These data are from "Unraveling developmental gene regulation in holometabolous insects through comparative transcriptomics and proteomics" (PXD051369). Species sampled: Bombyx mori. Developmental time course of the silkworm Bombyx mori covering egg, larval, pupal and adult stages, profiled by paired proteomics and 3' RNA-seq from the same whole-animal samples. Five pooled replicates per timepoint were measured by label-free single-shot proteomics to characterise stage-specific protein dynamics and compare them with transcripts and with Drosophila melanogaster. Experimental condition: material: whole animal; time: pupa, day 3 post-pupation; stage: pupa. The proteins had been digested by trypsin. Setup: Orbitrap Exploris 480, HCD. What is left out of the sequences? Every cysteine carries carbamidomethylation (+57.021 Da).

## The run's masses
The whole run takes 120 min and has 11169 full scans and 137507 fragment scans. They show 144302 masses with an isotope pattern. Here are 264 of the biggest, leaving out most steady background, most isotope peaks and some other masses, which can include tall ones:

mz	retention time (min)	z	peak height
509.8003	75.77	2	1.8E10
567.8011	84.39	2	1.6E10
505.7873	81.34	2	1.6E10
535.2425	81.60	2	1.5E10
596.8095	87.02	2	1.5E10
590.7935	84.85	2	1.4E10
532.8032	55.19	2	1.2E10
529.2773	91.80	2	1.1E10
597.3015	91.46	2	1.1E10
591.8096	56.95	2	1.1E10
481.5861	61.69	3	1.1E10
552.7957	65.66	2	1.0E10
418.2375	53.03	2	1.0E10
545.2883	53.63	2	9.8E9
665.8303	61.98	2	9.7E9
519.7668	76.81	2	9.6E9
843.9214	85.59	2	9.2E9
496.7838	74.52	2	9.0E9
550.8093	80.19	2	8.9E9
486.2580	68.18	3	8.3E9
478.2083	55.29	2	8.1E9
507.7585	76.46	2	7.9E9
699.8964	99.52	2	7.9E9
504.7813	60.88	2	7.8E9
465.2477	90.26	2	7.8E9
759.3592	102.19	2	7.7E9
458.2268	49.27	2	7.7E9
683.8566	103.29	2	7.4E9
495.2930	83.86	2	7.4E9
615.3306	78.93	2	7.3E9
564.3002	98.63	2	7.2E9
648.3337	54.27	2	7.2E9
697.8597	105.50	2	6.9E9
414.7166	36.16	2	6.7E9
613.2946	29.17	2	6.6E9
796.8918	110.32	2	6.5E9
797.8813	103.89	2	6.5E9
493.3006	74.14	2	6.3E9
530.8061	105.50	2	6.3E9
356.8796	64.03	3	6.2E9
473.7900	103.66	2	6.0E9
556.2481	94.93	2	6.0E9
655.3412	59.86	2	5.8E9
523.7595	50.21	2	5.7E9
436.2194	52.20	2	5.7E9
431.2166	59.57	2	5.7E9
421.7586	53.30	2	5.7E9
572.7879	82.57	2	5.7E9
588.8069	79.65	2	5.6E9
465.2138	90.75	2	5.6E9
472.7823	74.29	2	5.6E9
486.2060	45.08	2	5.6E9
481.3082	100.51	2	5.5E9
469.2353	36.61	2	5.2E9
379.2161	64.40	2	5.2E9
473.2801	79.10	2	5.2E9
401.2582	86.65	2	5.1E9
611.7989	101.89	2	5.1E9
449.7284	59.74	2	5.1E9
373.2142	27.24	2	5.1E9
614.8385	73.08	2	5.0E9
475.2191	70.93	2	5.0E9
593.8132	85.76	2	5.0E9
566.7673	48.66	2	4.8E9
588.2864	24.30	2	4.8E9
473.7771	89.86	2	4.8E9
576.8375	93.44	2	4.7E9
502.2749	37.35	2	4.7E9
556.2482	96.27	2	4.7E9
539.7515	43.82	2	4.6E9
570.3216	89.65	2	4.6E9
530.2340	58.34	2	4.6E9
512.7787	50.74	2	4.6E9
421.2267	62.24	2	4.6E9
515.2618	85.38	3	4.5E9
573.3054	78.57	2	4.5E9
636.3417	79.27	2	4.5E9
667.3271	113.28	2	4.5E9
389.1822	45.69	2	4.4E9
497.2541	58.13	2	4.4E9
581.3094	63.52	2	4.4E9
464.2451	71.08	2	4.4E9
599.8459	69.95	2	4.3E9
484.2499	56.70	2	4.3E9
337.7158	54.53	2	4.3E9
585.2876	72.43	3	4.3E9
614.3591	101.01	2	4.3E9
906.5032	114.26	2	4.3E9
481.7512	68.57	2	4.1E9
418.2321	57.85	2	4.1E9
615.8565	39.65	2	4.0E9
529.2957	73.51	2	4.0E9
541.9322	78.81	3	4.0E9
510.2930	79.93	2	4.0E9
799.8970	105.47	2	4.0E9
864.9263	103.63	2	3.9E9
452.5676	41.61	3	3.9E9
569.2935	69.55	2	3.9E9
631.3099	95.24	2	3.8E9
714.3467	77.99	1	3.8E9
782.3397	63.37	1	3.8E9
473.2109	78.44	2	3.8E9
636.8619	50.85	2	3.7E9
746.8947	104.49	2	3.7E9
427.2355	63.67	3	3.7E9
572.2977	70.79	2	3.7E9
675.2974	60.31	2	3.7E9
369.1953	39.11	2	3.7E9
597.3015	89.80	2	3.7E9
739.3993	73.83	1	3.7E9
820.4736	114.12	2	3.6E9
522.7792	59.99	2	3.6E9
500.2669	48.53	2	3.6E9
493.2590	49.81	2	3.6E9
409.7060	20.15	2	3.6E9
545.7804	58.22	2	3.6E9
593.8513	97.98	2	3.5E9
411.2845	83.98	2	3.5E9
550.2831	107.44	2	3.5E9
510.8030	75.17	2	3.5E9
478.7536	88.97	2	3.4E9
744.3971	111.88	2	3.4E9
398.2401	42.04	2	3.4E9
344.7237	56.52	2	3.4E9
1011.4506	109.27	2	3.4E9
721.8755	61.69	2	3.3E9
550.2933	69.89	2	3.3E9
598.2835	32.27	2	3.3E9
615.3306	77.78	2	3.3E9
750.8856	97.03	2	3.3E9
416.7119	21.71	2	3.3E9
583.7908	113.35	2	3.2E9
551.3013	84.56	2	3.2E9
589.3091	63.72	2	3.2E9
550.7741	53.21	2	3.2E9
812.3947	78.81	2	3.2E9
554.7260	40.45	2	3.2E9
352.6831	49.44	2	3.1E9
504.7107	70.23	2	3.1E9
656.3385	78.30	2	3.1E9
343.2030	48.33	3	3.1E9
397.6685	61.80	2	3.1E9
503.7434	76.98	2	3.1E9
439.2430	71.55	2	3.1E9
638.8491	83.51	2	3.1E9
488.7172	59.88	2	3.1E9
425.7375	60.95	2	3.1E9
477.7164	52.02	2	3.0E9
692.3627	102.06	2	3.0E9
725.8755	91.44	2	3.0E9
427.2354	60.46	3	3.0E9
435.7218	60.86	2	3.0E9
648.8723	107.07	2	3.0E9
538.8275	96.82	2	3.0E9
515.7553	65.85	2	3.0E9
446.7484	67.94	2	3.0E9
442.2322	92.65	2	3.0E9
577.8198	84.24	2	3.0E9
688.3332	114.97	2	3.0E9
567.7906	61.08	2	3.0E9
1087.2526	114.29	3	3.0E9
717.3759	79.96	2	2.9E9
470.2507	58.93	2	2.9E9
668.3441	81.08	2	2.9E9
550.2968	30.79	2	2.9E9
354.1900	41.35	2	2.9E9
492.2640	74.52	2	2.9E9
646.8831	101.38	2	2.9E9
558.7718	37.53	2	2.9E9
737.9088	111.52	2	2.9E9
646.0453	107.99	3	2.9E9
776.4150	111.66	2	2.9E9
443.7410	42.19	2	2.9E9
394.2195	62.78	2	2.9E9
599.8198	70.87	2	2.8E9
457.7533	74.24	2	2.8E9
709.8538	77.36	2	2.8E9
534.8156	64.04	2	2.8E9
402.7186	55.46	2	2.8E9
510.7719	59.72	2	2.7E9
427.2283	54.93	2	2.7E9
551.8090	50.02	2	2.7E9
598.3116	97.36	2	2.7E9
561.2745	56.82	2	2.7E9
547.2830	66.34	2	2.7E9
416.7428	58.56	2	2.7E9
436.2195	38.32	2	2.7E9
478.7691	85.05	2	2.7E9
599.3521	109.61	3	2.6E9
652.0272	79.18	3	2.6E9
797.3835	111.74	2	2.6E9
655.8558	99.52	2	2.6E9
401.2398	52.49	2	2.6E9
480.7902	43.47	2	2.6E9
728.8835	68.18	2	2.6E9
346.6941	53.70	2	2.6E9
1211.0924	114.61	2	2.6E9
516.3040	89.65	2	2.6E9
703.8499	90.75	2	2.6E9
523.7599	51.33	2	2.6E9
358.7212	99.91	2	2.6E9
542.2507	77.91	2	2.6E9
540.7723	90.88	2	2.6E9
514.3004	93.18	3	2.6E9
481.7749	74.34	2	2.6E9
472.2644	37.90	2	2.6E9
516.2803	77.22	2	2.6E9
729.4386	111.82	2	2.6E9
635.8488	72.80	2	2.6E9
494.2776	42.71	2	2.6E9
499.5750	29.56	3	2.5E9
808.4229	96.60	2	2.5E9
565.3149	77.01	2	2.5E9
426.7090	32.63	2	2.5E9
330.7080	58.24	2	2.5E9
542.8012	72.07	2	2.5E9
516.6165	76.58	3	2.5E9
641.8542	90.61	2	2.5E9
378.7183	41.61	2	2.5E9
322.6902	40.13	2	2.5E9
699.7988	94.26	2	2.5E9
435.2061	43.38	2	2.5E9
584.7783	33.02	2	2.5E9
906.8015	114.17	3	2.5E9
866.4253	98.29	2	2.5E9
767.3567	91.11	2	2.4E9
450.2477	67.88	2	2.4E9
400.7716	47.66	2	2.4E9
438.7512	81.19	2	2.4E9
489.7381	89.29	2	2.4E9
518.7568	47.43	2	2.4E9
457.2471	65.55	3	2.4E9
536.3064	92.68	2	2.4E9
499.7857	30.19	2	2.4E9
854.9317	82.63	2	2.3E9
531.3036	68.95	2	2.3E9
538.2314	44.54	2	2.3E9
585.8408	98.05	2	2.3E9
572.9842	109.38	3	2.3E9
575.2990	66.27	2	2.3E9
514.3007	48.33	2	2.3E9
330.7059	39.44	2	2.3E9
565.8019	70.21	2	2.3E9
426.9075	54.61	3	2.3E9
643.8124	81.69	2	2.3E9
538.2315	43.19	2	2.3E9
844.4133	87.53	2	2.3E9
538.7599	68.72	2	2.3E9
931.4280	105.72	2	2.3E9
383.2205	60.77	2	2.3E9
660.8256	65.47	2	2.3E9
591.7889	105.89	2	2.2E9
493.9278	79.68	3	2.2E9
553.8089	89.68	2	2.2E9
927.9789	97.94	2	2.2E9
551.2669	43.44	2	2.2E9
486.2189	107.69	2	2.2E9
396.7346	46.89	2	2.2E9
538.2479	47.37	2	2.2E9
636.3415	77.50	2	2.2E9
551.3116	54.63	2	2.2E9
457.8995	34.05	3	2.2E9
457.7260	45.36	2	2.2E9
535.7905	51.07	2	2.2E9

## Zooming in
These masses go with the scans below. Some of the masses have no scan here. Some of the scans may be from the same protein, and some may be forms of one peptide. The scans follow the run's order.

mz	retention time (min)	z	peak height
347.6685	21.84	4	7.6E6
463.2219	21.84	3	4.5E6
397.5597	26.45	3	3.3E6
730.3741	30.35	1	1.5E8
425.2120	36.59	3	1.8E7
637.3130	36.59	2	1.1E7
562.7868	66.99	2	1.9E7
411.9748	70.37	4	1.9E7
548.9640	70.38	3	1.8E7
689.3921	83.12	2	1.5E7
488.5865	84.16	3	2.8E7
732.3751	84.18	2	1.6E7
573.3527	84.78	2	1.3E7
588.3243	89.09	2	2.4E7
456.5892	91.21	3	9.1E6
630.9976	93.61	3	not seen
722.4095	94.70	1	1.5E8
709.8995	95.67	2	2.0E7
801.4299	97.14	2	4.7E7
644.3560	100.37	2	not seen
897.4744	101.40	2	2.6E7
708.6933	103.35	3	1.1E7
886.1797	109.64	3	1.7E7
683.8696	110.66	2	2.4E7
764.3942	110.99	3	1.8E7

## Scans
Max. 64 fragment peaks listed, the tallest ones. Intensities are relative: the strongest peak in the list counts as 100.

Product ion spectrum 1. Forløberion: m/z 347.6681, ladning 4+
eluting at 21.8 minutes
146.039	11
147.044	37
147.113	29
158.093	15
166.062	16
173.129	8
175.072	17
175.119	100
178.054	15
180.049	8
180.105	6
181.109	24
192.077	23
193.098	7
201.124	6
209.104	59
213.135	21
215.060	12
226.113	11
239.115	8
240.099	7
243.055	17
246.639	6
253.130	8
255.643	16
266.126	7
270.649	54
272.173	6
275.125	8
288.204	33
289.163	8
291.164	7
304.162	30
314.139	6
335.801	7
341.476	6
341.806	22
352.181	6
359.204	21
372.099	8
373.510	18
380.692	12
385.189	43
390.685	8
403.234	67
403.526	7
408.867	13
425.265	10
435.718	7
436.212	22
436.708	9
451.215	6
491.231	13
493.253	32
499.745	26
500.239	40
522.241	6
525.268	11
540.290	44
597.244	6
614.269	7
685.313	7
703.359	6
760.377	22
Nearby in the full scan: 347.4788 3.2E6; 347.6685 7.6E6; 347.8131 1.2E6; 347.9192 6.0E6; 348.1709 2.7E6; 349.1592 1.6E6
Plausible peptides:
  YAHQQGYHVER [secure]
Source protein: Isoleucine--tRNA ligase, cytoplasmic (A0A8R2ANA7)
Fragment matches: y1 175.119; y2 304.162; y3 403.234; y4 540.290; y4^2 270.649; y5 703.359; y5^2 352.181; y6 760.377; y6^2 380.692; y9^3 385.189; y10^3 408.867; b6 685.313; y1-17 158.093; y7-18^2 435.718; y7-17^2 436.212; y8-18^2 499.745; y8-17^2 500.239; internal AH-28 181.109; internal AH 209.104; internal HQ 266.126

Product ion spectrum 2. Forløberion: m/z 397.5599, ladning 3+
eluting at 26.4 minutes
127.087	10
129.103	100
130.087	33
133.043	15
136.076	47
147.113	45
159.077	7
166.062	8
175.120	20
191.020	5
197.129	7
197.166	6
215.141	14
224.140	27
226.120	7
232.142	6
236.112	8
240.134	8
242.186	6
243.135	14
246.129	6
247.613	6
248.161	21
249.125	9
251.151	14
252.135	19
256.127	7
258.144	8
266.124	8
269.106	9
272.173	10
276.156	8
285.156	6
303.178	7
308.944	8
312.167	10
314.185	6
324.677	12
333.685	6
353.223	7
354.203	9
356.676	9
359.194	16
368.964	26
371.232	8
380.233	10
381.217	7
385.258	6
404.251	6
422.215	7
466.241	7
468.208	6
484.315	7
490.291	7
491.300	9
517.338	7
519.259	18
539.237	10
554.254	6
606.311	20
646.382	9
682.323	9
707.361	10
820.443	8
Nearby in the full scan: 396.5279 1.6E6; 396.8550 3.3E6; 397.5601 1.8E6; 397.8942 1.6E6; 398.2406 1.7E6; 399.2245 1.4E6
Plausible peptides:
  KLELTSDKEK [secure]
Source protein: Isoleucine--tRNA ligase, cytoplasmic (A0A8R2ANA7)
Fragment matches: y1 147.113; y2 276.156; y3 404.251; y5 606.311; y6 707.361; y7 820.443; b2 242.186; b3 371.232; b4 484.315; y1-18 129.103; y1-17 130.087; y2-18 258.144; y8-18^2 466.241; b3-18 353.223; b3-17 354.203

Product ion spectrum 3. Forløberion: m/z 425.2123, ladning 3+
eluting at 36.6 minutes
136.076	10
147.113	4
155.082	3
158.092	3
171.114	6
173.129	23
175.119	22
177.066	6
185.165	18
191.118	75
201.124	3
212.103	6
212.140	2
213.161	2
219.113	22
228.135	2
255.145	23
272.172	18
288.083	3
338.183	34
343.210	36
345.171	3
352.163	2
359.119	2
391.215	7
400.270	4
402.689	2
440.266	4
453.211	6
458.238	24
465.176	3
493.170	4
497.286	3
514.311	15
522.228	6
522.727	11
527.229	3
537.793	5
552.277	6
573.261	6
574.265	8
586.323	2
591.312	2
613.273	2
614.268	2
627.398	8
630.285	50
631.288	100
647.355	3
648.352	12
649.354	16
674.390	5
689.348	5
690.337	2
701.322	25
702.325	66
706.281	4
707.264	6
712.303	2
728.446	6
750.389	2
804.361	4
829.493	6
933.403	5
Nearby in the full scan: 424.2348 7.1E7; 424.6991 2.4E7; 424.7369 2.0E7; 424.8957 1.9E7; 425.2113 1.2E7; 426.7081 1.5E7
Plausible peptides:
  LVQEDHVDYR [secure]
Source protein: Isoleucine--tRNA ligase, cytoplasmic (A0A8R2ANA7)
Fragment matches: y1 175.119; y2 338.183; y3 453.211; y4 552.277; y5 689.348; y5^2 345.171; y6 804.361; y6^2 402.689; y7 933.403; b2 213.161; y1-17 158.092; y8-18^2 522.228; y8-17^2 522.727; a2 185.165; imm(Y) 136.076
Further peaks fit a co-eluting peptide: TPGGMTTLNKPR, charge 3, m/z 424.90; its peaks: y2 272.172; y3 400.270; y4 514.311; y5 627.398; y6 728.446; y7 829.493

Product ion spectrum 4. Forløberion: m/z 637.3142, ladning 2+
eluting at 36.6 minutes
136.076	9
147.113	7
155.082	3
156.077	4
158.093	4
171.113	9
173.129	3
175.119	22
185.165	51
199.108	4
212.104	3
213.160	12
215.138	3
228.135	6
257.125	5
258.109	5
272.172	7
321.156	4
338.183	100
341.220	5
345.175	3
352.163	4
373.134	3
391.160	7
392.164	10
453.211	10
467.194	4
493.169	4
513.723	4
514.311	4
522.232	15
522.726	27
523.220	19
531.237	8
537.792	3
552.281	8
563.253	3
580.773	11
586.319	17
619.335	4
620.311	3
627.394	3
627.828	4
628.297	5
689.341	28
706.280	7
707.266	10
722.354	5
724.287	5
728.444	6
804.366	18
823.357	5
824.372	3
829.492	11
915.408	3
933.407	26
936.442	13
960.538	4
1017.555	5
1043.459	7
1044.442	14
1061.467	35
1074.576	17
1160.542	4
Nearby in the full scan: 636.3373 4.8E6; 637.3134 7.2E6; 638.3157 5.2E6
The same neutral mass as scan 3, at another charge and at about the same time. Shared peaks include scan 3's y1, y2, y3, y4, y5, y5^2, y6 and y7.
Plausible peptides:
  LVQEDHVDYR [secure]
Source protein: Isoleucine--tRNA ligase, cytoplasmic (A0A8R2ANA7)
Fragment matches: y1 175.119; y2 338.183; y3 453.211; y4 552.281; y5 689.341; y5^2 345.175; y6 804.366; y7 933.407; y8 1061.467; y8^2 531.237; y9 1160.542; y9^2 580.773; b2 213.160; b3 341.220; b6 722.354; b8 936.442; y1-17 158.093; y2-17 321.156; y8-18 1043.459; y8-17 1044.442; y8-18^2 522.232; y8-17^2 522.726; a2 185.165; internal VQ 228.135; internal QE 258.109; internal DHV 352.163; internal QED 373.134; imm(Y) 136.076

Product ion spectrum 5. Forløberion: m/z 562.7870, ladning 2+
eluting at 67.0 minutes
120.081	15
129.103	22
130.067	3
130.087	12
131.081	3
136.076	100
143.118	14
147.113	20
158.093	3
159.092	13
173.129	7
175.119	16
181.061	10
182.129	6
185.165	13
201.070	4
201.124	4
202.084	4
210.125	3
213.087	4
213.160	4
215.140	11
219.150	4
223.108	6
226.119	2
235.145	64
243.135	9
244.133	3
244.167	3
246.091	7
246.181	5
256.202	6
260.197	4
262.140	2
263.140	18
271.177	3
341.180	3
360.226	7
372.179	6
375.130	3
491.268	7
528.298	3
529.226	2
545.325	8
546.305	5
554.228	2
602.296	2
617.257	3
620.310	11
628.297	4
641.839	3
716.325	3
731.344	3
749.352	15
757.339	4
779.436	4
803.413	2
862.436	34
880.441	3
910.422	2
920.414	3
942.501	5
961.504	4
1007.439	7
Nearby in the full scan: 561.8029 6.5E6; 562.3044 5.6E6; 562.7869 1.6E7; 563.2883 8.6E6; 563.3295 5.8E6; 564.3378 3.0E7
Plausible peptides:
  YVLEEMNVK [secure]
Source protein: Isoleucine--tRNA ligase, cytoplasmic (A0A8R2ANA7)
Fragment matches: y1 147.113; y2 246.181; y3 360.226; y4 491.268; y5 620.310; y6 749.352; y7 862.436; y8 961.504; b2 263.140; y1-18 129.103; y1-17 130.087; y5-18 602.296; y6-18 731.344; a2 235.145; internal VL-28 185.165; internal VL 213.160; internal LE-28 215.140; internal LE 243.135; internal MN 246.091; internal LEE 372.179; imm(Y) 136.076

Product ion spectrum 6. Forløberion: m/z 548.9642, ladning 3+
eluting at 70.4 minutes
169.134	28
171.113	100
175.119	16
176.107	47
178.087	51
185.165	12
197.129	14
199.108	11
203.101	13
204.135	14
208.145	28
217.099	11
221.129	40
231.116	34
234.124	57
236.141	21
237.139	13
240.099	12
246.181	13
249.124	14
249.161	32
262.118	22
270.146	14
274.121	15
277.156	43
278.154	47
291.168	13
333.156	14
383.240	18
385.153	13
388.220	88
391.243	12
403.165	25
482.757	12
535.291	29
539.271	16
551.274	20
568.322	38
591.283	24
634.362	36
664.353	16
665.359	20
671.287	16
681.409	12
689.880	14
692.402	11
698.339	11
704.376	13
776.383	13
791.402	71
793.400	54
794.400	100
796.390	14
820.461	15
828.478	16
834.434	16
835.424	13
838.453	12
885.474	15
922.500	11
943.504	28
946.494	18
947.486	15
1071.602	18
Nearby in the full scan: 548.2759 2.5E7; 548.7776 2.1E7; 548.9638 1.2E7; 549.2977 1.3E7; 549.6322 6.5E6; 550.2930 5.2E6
Plausible peptides:
  FTEPVKDFLGQHVK [secure]
Source protein: Isoleucine--tRNA ligase, cytoplasmic (A0A8R2ANA7)
Fragment matches: y2 246.181; y3 383.240; y5 568.322; y6 681.409; y7 828.478; y8 943.504; y9 1071.602; y11^2 634.362; b2 249.124; y12-18^2 689.880; b2-18 231.116; a2 221.129

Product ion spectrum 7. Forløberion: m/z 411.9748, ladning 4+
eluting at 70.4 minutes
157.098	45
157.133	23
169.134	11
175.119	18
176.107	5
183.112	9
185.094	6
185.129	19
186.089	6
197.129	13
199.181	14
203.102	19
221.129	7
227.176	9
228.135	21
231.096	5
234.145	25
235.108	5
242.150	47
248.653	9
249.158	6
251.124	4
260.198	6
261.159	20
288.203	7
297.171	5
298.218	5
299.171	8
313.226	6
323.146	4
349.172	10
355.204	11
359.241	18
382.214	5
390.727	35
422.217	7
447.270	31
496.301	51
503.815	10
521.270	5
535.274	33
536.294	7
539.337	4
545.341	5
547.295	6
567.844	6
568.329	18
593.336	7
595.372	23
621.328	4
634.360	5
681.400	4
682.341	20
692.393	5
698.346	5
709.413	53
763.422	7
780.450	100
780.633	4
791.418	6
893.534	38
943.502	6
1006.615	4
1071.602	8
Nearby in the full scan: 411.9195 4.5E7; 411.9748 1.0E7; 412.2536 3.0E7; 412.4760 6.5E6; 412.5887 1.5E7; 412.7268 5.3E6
Same neutral mass as scan 6, in a different charge state and at about the same time. Recurring here: that scan's y5, y6, y8, y9 and y11^2.
Plausible peptides:
  FTEPVKDFLGQHVK [probable]
Source protein: Isoleucine--tRNA ligase, cytoplasmic (A0A8R2ANA7)
Fragment matches: y5 568.329; y6 681.400; y8 943.502; y9 1071.602; y9^2 536.294; y11^2 634.360; a2 221.129
Further peaks fit a co-eluting peptide: VGALLANVHALR, charge 3, m/z 411.92; its peaks: b2 157.098; y1 175.119; b3 228.135; y2 288.203; y3 359.241; y4 496.301; y5 595.372; y6 709.413; y7 780.450; y8 893.534; y9 1006.615

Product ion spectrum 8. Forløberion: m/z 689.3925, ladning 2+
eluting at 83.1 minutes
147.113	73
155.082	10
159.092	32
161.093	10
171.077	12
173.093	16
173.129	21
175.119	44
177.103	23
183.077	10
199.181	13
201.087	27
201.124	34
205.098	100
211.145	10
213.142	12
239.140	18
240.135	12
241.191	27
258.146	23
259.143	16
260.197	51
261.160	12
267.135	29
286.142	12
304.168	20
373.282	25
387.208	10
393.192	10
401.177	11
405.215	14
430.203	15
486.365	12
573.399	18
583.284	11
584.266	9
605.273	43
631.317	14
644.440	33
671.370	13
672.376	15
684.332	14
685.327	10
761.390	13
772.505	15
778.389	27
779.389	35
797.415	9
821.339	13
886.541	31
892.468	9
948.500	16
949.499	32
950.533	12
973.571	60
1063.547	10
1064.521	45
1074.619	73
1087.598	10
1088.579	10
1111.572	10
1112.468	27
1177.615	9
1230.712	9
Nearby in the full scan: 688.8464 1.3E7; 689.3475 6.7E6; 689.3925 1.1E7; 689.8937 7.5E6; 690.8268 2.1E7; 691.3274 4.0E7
Plausible peptides:
  FGVTSNQASIILK [secure]
Source protein: Isoleucine--tRNA ligase, cytoplasmic (A0A8R2ANA7)
Fragment matches: y1 147.113; y2 260.197; y3 373.282; y4 486.365; y5 573.399; y6 644.440; y8 886.541; y9 973.571; y10 1074.619; y12 1230.712; b2 205.098; b3 304.168; b4 405.215; b4-18 387.208; a2 177.103; internal GVT-18 240.135; internal GVT 258.146; internal SNQA 401.177

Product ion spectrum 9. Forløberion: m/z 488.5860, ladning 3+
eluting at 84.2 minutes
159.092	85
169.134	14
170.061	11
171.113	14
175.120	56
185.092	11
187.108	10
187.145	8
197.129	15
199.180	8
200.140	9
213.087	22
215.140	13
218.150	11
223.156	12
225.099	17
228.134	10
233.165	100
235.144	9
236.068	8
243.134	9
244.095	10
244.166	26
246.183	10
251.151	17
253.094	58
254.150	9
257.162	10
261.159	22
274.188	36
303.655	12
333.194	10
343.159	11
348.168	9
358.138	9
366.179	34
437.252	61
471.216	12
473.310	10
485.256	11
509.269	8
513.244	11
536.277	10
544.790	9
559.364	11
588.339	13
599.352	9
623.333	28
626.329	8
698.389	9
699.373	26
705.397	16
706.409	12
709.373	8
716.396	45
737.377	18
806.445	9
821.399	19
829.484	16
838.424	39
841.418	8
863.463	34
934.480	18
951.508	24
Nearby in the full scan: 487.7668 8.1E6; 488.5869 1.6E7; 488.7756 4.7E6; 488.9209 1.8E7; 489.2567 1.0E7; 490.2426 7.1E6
Plausible peptides:
  FIDHLTNWYVR [secure]
Source protein: Isoleucine--tRNA ligase, cytoplasmic (A0A8R2ANA7)
Fragment matches: y1 175.120; y2 274.188; y3 437.252; y4 623.333; y5 737.377; y6 838.424; y7 951.508; y8^2 544.790; b2 261.159; b4 513.244; b5 626.329; b7 841.418; y2-17 257.162; y4-17^2 303.655; y6-17 821.399; y7-17 934.480; y8-17^2 536.277; b6-18 709.373; a2 233.165; a4 485.256; internal LT-28 187.145; internal LT-18 197.129; internal LT 215.140; internal HL-28 223.156; internal DH-28 225.099; internal HL 251.151; internal DH 253.094; internal IDH 366.179; imm(W) 159.092

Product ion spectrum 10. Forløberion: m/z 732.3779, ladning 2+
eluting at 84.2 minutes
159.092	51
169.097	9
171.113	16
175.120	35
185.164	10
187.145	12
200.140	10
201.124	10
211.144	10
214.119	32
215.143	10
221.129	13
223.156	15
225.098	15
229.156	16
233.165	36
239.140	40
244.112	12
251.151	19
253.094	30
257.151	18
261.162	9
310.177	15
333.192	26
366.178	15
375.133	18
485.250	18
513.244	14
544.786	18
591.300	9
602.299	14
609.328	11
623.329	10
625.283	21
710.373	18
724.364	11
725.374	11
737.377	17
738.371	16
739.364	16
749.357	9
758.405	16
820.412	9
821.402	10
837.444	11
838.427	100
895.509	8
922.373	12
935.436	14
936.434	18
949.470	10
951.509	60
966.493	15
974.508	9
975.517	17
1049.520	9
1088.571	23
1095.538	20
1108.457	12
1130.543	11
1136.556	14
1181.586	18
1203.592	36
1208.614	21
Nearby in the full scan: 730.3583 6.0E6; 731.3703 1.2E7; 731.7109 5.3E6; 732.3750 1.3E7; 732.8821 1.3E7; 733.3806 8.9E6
Same neutral mass as scan 9, at another charge and at about the same time. Shared peaks include scan 9's b2, b4, y1, y4, y5, y6, y7 and y8^2.
Plausible peptides:
  FIDHLTNWYVR [secure]
Source protein: Isoleucine--tRNA ligase, cytoplasmic (A0A8R2ANA7)
Fragment matches: y1 175.120; y4 623.329; y5 737.377; y6 838.427; y7 951.509; y8 1088.571; y8^2 544.786; y9 1203.592; y9^2 602.299; b2 261.162; b4 513.244; y6-18 820.412; y6-17 821.402; a2 233.165; a4 485.250; internal IDH 366.178; imm(W) 159.092

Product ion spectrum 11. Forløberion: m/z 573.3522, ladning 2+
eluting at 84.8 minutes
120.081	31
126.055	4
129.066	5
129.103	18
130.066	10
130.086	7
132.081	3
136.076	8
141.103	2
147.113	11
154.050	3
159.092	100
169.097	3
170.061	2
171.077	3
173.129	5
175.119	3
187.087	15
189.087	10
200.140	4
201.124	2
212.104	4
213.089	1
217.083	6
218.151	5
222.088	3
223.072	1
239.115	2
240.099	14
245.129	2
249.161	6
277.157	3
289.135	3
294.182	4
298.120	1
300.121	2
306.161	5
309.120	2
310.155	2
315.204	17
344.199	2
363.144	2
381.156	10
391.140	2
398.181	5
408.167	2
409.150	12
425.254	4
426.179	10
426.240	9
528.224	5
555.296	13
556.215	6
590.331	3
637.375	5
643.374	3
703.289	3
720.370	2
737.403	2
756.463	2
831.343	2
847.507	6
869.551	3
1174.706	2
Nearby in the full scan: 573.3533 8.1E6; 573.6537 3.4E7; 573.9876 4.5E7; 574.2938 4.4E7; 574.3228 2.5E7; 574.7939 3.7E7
Plausible peptides:
  LYLINSPVVK [favoured]
Source protein: Isoleucine--tRNA ligase, cytoplasmic (A0A8R2ANA7), if the peptide is right
Fragment matches: y1 147.113; y6 643.374; y7 756.463; y8 869.551; b2 277.157; y1-18 129.103; y1-17 130.086; a2 249.161; imm(Y) 136.076

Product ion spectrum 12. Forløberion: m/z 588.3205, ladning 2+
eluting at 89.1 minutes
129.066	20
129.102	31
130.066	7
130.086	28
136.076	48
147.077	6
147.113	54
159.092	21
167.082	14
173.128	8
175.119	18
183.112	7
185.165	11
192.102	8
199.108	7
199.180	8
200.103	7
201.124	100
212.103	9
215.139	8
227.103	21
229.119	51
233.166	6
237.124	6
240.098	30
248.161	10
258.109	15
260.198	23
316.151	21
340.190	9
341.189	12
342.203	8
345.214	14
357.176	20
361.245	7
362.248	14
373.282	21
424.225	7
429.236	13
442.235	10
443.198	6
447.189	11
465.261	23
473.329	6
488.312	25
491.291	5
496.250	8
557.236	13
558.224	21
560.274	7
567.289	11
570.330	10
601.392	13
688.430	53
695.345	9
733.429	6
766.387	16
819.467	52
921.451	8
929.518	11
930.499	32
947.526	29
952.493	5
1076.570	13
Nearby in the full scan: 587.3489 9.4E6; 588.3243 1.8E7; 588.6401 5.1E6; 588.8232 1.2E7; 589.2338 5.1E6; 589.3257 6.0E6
Plausible peptides:
  VEQMSLDLLK [secure]
Source protein: Isoleucine--tRNA ligase, cytoplasmic (A0A8R2ANA7)
Fragment matches: y1 147.113; y2 260.198; y3 373.282; y4 488.312; y5 601.392; y6 688.430; y7 819.467; y8 947.526; y9 1076.570; b2 229.119; b3 357.176; y1-18 129.102; y1-17 130.086; y8-18 929.518; y8-17 930.499; y8-18^2 465.261; b5-18 557.236; b5-17 558.224; a2 201.124; internal EQ-18 240.098; internal EQ 258.109; internal SLD 316.151; internal LDL 342.203; internal SLDL 429.236; internal MSLD 447.189

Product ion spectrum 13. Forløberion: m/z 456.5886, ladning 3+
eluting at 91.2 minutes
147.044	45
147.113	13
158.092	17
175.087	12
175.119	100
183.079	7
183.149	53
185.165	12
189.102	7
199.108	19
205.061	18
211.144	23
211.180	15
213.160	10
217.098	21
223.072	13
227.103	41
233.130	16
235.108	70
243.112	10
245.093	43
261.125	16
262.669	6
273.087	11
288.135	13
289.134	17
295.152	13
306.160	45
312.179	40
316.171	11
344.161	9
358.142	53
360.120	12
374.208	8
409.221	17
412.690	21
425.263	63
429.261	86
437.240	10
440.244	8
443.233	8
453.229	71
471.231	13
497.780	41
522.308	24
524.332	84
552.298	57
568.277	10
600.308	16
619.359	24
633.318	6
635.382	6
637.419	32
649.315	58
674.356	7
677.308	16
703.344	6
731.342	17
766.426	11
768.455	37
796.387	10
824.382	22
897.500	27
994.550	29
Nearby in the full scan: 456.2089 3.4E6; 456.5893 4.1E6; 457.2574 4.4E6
Plausible peptides:
  YPLPEMIVIHR [secure]
Source protein: Isoleucine--tRNA ligase, cytoplasmic (A0A8R2ANA7)
Fragment matches: y1 175.119; y2 312.179; y3 425.263; y4 524.332; y4^2 262.669; y5 637.419; y6 768.455; y7 897.500; y8 994.550; y8^2 497.780; b2 261.125; b3 374.208; b5 600.308; b6 731.342; y1-17 158.092; y2-17 295.152; y7-18^2 440.244; b2-18 243.112; a2 233.130; internal PEM 358.142; internal PLPE 437.240; internal LPEM 471.231; internal PLPEM 568.277

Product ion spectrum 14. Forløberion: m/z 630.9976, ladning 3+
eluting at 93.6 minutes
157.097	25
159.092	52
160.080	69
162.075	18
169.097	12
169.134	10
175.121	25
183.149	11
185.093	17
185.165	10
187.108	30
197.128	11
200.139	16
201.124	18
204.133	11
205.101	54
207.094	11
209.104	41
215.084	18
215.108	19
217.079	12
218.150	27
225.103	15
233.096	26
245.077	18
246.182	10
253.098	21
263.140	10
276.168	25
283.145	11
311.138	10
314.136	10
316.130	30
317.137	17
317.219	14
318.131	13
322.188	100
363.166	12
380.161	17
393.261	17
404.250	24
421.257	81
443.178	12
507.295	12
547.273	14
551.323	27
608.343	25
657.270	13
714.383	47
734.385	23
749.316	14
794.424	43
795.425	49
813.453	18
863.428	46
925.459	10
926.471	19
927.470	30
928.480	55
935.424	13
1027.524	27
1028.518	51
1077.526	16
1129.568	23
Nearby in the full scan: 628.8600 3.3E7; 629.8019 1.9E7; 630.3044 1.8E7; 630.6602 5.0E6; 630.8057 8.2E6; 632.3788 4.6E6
Plausible peptides:
  AHLVPTDEVDVYFSVAK with an M+1 precursor [secure]
Source protein: Isoleucine--tRNA ligase, cytoplasmic (A0A8R2ANA7)
Fragment matches: y2 218.150; y3 317.219; y4 404.250; y5 551.323; y5^2 276.168; y6 714.383; y7 813.453; y8 928.480; b2 209.104; b3 322.188; b4 421.257; b7 734.385; b8 863.428; b10 1077.526; y2-18 200.139; y2-17 201.124; a4 393.261; internal PTD 314.136; internal PTDE 443.178; internal PTDEVD 657.270

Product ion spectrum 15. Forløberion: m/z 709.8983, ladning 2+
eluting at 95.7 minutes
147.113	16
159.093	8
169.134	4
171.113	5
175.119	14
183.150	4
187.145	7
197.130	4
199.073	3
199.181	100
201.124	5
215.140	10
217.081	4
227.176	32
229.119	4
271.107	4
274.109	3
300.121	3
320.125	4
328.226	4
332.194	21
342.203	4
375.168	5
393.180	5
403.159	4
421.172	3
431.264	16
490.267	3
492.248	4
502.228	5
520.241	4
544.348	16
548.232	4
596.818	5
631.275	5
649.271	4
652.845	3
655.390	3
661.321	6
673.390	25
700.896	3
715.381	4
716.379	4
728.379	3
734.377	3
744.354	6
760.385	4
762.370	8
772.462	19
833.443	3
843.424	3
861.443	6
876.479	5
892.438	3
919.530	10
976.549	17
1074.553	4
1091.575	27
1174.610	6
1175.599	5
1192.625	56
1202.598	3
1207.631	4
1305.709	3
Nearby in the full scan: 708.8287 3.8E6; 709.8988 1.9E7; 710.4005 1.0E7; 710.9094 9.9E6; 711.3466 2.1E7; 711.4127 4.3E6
Plausible peptides:
  IITN[Deamidated]GFVELVGQK [secure]
Source protein: Isoleucine--tRNA ligase, cytoplasmic (A0A8R2ANA7)
Fragment matches: y1 147.113; y3 332.194; y4 431.264; y5 544.348; y6 673.390; y7 772.462; y8 919.530; y9 976.549; y10 1091.575; y11 1192.625; y11^2 596.818; y12 1305.709; b2 227.176; b3 328.226; y10-17 1074.553; y11-18 1174.610; y11-17 1175.599; a2 199.181; p-18^2 700.896; internal IT-28 187.145; internal IT-18 197.130; internal TN[Deamidated]-18 199.073; internal VE-28 201.124; internal IT 215.140; internal TN[Deamidated] 217.081; internal VE 229.119; internal N[Deamidated]GF 320.125; internal VEL 342.203; internal TN[Deamidated]GF 421.172

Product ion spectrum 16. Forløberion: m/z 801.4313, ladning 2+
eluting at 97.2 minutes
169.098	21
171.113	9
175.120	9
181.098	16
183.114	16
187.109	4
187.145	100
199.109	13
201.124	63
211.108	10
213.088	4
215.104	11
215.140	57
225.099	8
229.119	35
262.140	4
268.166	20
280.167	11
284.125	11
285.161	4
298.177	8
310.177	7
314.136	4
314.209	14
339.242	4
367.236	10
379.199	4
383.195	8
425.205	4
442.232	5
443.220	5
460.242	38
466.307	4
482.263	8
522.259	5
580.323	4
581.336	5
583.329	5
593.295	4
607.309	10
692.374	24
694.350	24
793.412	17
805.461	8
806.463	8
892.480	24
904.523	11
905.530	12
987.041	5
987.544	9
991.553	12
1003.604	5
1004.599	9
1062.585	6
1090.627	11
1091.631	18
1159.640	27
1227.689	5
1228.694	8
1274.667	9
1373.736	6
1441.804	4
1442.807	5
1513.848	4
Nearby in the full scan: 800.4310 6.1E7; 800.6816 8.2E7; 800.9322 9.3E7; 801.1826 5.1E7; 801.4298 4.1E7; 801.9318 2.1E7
Plausible peptides:
  EVVDPAVVVSFPTDK [probable]
Source protein: Isoleucine--tRNA ligase, cytoplasmic (A0A8R2ANA7)
Fragment matches: y2 262.140; y4 460.242; y5 607.309; y6 694.350; y7 793.412; y8 892.480; y9 991.553; y10 1062.585; y11 1159.640; y11^2 580.323; y12 1274.667; y13 1373.736; b2 229.119; b4 443.220; y4-18 442.232; b2-18 211.108; b3-18 310.177; b4-18 425.205; b5-18 522.259; b6-18 593.295; a2 201.124; internal PA 169.098; internal AV 171.113; internal PT-18 181.098; internal VS 187.109; internal PT 199.109; internal DP 213.088; internal VD 215.104; internal PAV 268.166; internal DPA 284.125; internal PTD 314.136; internal PAVV 367.236; internal VDPA 383.195; internal PAVVV 466.307
Further peaks fit a co-eluting peptide: TLVAPTVYSASHPTVYAGGVHSVVIPSLYGR, charge 4, m/z 800.43; its peaks: y1 175.120; b2 215.140; b3 314.209; y6 692.374; y7 805.461; y8 904.523; y9 1003.604; y10 1090.627; y11 1227.689

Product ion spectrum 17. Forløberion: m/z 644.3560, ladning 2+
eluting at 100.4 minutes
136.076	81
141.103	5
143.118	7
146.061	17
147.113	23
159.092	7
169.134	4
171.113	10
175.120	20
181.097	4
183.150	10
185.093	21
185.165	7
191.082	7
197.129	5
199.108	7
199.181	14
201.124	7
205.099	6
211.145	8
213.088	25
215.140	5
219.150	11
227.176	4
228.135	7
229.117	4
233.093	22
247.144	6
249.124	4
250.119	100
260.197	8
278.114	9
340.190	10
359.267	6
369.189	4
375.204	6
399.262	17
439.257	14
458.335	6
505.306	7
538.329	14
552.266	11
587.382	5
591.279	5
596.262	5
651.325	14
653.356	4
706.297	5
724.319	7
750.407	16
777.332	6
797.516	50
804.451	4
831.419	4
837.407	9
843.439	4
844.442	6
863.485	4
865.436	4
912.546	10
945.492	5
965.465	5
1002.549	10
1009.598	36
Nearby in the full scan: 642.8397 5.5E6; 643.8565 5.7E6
Plausible peptides:
  NYPDPLEVVIK with an M+1 precursor [secure]
Source protein: Isoleucine--tRNA ligase, cytoplasmic (A0A8R2ANA7)
Fragment matches: y1 147.113; y2 260.197; y3 359.267; y4 458.335; y5 587.382; y7 797.516; y7^2 399.262; y8 912.546; y9 1009.598; y9^2 505.306; b2 278.114; a2 250.119; internal PL-28 183.150; internal PD-28 185.093; internal PL 211.145; internal PD 213.088; internal PLE 340.190; internal PLEV 439.257; internal PLEVV 538.329; internal PDPLE 552.266; imm(Y) 136.076

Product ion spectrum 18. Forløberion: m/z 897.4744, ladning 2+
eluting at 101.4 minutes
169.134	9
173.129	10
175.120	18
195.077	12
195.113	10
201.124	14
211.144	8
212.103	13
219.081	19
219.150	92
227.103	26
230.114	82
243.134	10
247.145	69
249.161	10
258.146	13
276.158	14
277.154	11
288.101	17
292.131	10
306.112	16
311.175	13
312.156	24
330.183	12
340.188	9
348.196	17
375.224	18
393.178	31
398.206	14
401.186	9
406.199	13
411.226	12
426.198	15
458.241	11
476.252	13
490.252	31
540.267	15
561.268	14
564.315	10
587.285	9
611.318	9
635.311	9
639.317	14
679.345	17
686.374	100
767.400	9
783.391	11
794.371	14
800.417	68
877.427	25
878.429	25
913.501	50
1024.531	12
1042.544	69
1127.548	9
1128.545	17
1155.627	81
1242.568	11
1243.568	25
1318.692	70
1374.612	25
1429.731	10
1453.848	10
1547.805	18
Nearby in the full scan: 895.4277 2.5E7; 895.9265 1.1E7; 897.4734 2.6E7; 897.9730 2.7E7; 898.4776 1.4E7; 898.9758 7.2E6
Plausible peptides:
  FVTQYLEINPVDVEK [secure]
Source protein: Isoleucine--tRNA ligase, cytoplasmic (A0A8R2ANA7)
Fragment matches: y2 276.158; y3 375.224; y4 490.252; y6 686.374; y7 800.417; y8 913.501; y9 1042.544; y10 1155.627; y11 1318.692; y13 1547.805; b2 247.145; b3 348.196; b4 476.252; b5 639.317; y2-18 258.146; y7-17 783.391; y9-18 1024.531; y12-17 1429.731; b3-18 330.183; b4-18 458.241; a2 219.150; a5 611.318; internal VT-28 173.129; internal VT 201.124; internal NP 212.103; internal TQ 230.114; internal LE 243.134; internal YL-28 249.161; internal YL 277.154; internal QY 292.131; internal NPV 311.175; internal PVD 312.156; internal TQY 393.178; internal YLE 406.199; internal PVDV 411.226; internal NPVD 426.198; internal PVDVE 540.267

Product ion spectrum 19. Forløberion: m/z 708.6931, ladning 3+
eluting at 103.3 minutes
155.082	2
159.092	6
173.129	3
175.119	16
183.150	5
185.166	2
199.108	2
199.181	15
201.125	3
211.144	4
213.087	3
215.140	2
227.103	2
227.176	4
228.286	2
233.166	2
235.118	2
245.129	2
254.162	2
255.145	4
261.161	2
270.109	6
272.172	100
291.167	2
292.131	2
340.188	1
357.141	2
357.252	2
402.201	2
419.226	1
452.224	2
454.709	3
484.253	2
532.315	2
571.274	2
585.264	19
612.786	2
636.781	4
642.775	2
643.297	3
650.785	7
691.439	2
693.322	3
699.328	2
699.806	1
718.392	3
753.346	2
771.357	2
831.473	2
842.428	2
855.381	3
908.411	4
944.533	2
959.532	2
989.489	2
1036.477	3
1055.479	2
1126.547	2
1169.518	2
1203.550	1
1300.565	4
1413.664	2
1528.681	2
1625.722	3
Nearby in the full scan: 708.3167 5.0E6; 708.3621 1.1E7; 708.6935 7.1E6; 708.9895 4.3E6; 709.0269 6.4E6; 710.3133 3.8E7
Plausible peptides:
  LLPGDSLDSVHFNMIPDPR with an M+1 precursor [probable]
Source protein: Isoleucine--tRNA ligase, cytoplasmic (A0A8R2ANA7)
Fragment matches: y1 175.119; y2 272.172; y4 484.253; y7 842.428; y8 989.489; y9 1126.547; b2 227.176; y2-18 254.162; y2-17 255.145; a2 199.181; internal PG 155.082; internal SL-28 173.129; internal LP-28 183.150; internal SL 201.125; internal LP 211.144; internal PD 213.087; internal PGD 270.109; internal PGDS 357.141

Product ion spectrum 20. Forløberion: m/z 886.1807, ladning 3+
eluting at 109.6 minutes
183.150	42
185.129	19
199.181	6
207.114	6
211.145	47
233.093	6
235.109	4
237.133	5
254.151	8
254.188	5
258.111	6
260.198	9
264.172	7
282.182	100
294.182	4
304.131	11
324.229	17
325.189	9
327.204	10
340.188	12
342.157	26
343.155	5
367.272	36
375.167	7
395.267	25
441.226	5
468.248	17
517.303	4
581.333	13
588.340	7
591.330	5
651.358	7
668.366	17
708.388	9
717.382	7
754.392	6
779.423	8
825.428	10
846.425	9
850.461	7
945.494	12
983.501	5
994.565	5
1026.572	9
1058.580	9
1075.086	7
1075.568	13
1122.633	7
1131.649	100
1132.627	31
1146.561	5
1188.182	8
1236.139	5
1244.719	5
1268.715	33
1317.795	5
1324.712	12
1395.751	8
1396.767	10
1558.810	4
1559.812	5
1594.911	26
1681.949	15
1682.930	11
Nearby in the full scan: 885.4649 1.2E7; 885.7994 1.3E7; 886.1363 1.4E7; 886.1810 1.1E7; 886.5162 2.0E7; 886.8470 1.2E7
Plausible peptides:
  APLIPIEQLSPTKPLIVEEAQELK [secure]
Source protein: Isoleucine--tRNA ligase, cytoplasmic (A0A8R2ANA7)
Fragment matches: y2 260.198; y4 517.303; y5 588.340; y6 717.382; y7 846.425; y8 945.494; y9 1058.580; y11 1268.715; y14 1594.911; y15 1681.949; y18^2 1026.572; y20^2 1131.649; y21^2 1188.182; y22^2 1244.719; b3 282.182; b4 395.267; y20-18^2 1122.633; b3-18 264.172; a3 254.188; a4 367.272; internal PL-28 183.150; internal PL 211.145; internal EQ 258.111; internal PLI 324.229; internal PTK 327.204; internal PIE 340.188; internal PIEQ 468.248; internal PIEQL 581.333; internal PIEQLS 668.366

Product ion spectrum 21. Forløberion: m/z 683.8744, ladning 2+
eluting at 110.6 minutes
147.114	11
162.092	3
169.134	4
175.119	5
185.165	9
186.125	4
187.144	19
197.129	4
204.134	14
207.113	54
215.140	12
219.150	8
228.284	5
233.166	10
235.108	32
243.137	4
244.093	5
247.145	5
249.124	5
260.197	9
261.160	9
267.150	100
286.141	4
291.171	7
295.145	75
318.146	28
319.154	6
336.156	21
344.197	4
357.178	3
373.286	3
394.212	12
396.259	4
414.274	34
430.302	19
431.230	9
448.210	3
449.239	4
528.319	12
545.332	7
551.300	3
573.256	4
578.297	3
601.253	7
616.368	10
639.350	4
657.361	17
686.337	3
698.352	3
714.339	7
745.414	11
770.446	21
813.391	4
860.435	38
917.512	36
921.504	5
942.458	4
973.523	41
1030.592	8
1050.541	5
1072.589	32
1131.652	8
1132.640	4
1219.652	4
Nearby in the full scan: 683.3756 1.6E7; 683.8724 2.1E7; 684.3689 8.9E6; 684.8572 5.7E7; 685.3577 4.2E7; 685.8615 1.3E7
Plausible peptides:
  SFTLFLENPLGK with an M+1 precursor [secure]
Source protein: Isoleucine--tRNA ligase, cytoplasmic (A0A8R2ANA7)
Fragment matches: y1 147.114; y2 204.134; y4 414.274; y5 528.319; y6 657.361; y7 770.446; y8 917.512; y9 1030.592; y10 1131.652; b2 235.108; b3 336.156; b4 449.239; b11 1219.652; y2-18 186.125; y4-18 396.259; y6-18 639.350; b3-18 318.146; b4-18 431.230; b5-18 578.297; a2 207.113; internal LEN 357.178

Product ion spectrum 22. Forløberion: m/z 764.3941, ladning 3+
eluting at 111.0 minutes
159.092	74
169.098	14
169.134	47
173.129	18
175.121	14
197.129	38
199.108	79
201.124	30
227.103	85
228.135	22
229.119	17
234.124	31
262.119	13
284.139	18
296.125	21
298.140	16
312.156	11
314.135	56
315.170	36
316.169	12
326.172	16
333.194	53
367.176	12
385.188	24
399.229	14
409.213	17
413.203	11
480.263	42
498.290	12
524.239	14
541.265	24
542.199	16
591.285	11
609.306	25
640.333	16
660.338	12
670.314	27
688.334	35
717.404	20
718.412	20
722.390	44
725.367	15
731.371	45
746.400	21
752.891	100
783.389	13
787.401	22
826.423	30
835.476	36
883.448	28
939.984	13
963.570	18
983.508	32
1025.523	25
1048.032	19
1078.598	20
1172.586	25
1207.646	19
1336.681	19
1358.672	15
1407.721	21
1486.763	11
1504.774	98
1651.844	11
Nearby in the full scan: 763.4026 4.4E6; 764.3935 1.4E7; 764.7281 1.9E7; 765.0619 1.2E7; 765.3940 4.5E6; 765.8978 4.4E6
Plausible peptides:
  VPESINFPAEEDKILEFWK [secure]
Source protein: Isoleucine--tRNA ligase, cytoplasmic (A0A8R2ANA7)
Fragment matches: y2 333.194; y3 480.263; y4 609.306; y5 722.390; y6 835.476; y7 963.570; y8 1078.598; y9 1207.646; y10 1336.681; y11 1407.721; y12 1504.774; y12^2 752.891; y13 1651.844; y13^2 826.423; y14^2 883.448; y15^2 939.984; y16^2 983.508; y17^2 1048.032; y18^3 731.371; b2 197.129; b3 326.172; b4 413.203; b6 640.333; b7 787.401; y2-17 316.169; y10-17^2 660.338; y12-18 1486.763; a2 169.134; internal PA 169.098; internal SI-28 173.129; internal PE-28 199.108; internal SI 201.124; internal PE 227.103; internal IN 228.135; internal NF-28 234.124; internal NF 262.119; internal PES-18 296.125; internal PAE 298.140; internal PES 314.135; internal SIN 315.170; internal PESIN 541.265; internal PESINF 688.334; imm(W) 159.092

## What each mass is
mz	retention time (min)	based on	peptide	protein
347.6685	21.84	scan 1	YAHQQGYHVER	Isoleucine--tRNA ligase, cytoplasmic (A0A8R2ANA7)
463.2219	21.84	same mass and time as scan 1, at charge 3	YAHQQGYHVER	Isoleucine--tRNA ligase, cytoplasmic (A0A8R2ANA7)
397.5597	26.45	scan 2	KLELTSDKEK	Isoleucine--tRNA ligase, cytoplasmic (A0A8R2ANA7)
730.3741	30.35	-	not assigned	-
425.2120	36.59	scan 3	LVQEDHVDYR	Isoleucine--tRNA ligase, cytoplasmic (A0A8R2ANA7)
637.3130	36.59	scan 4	LVQEDHVDYR	Isoleucine--tRNA ligase, cytoplasmic (A0A8R2ANA7)
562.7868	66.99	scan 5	YVLEEMNVK	Isoleucine--tRNA ligase, cytoplasmic (A0A8R2ANA7)
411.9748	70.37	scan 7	FTEPVKDFLGQHVK	Isoleucine--tRNA ligase, cytoplasmic (A0A8R2ANA7)
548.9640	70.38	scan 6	FTEPVKDFLGQHVK	Isoleucine--tRNA ligase, cytoplasmic (A0A8R2ANA7)
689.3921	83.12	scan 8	FGVTSNQASIILK	Isoleucine--tRNA ligase, cytoplasmic (A0A8R2ANA7)
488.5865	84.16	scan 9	FIDHLTNWYVR	Isoleucine--tRNA ligase, cytoplasmic (A0A8R2ANA7)
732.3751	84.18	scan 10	FIDHLTNWYVR	Isoleucine--tRNA ligase, cytoplasmic (A0A8R2ANA7)
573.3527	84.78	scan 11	LYLINSPVVK (uncertain)	Isoleucine--tRNA ligase, cytoplasmic (A0A8R2ANA7), if the peptide is right
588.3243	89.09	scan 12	VEQMSLDLLK	Isoleucine--tRNA ligase, cytoplasmic (A0A8R2ANA7)
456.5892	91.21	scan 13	YPLPEMIVIHR	Isoleucine--tRNA ligase, cytoplasmic (A0A8R2ANA7)
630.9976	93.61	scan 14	AHLVPTDEVDVYFSVAK with an M+1 precursor	Isoleucine--tRNA ligase, cytoplasmic (A0A8R2ANA7)
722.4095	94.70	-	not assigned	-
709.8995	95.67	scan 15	IITN[Deamidated]GFVELVGQK	Isoleucine--tRNA ligase, cytoplasmic (A0A8R2ANA7)
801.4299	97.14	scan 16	EVVDPAVVVSFPTDK	Isoleucine--tRNA ligase, cytoplasmic (A0A8R2ANA7)
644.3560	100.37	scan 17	NYPDPLEVVIK with an M+1 precursor	Isoleucine--tRNA ligase, cytoplasmic (A0A8R2ANA7)
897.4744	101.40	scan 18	FVTQYLEINPVDVEK	Isoleucine--tRNA ligase, cytoplasmic (A0A8R2ANA7)
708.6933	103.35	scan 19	LLPGDSLDSVHFNMIPDPR with an M+1 precursor	Isoleucine--tRNA ligase, cytoplasmic (A0A8R2ANA7)
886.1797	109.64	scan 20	APLIPIEQLSPTKPLIVEEAQELK	Isoleucine--tRNA ligase, cytoplasmic (A0A8R2ANA7)
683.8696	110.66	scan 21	SFTLFLENPLGK with an M+1 precursor	Isoleucine--tRNA ligase, cytoplasmic (A0A8R2ANA7)
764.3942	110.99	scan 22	VPESINFPAEEDKILEFWK	Isoleucine--tRNA ligase, cytoplasmic (A0A8R2ANA7)

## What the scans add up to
- Scans 1, 2, 3, 4, 5, 6, 7, 8, 9, 10, 12, 13, 14, 15, 16, 17, 18, 19, 20, 21 and 22: 18 peptides of Isoleucine--tRNA ligase, cytoplasmic (A0A8R2ANA7). These scans cover residues 39-57, 105-115, 234-248, 389-402, 450-459, 639-649, 702-711, 756-766, 817-835, 870-880, 894-912, 952-964, 1022-1038, 1059-1082, 1115-1127, 1203-1214 and 1225-1239 of its 1243 residues. Scan 11 may belong here too.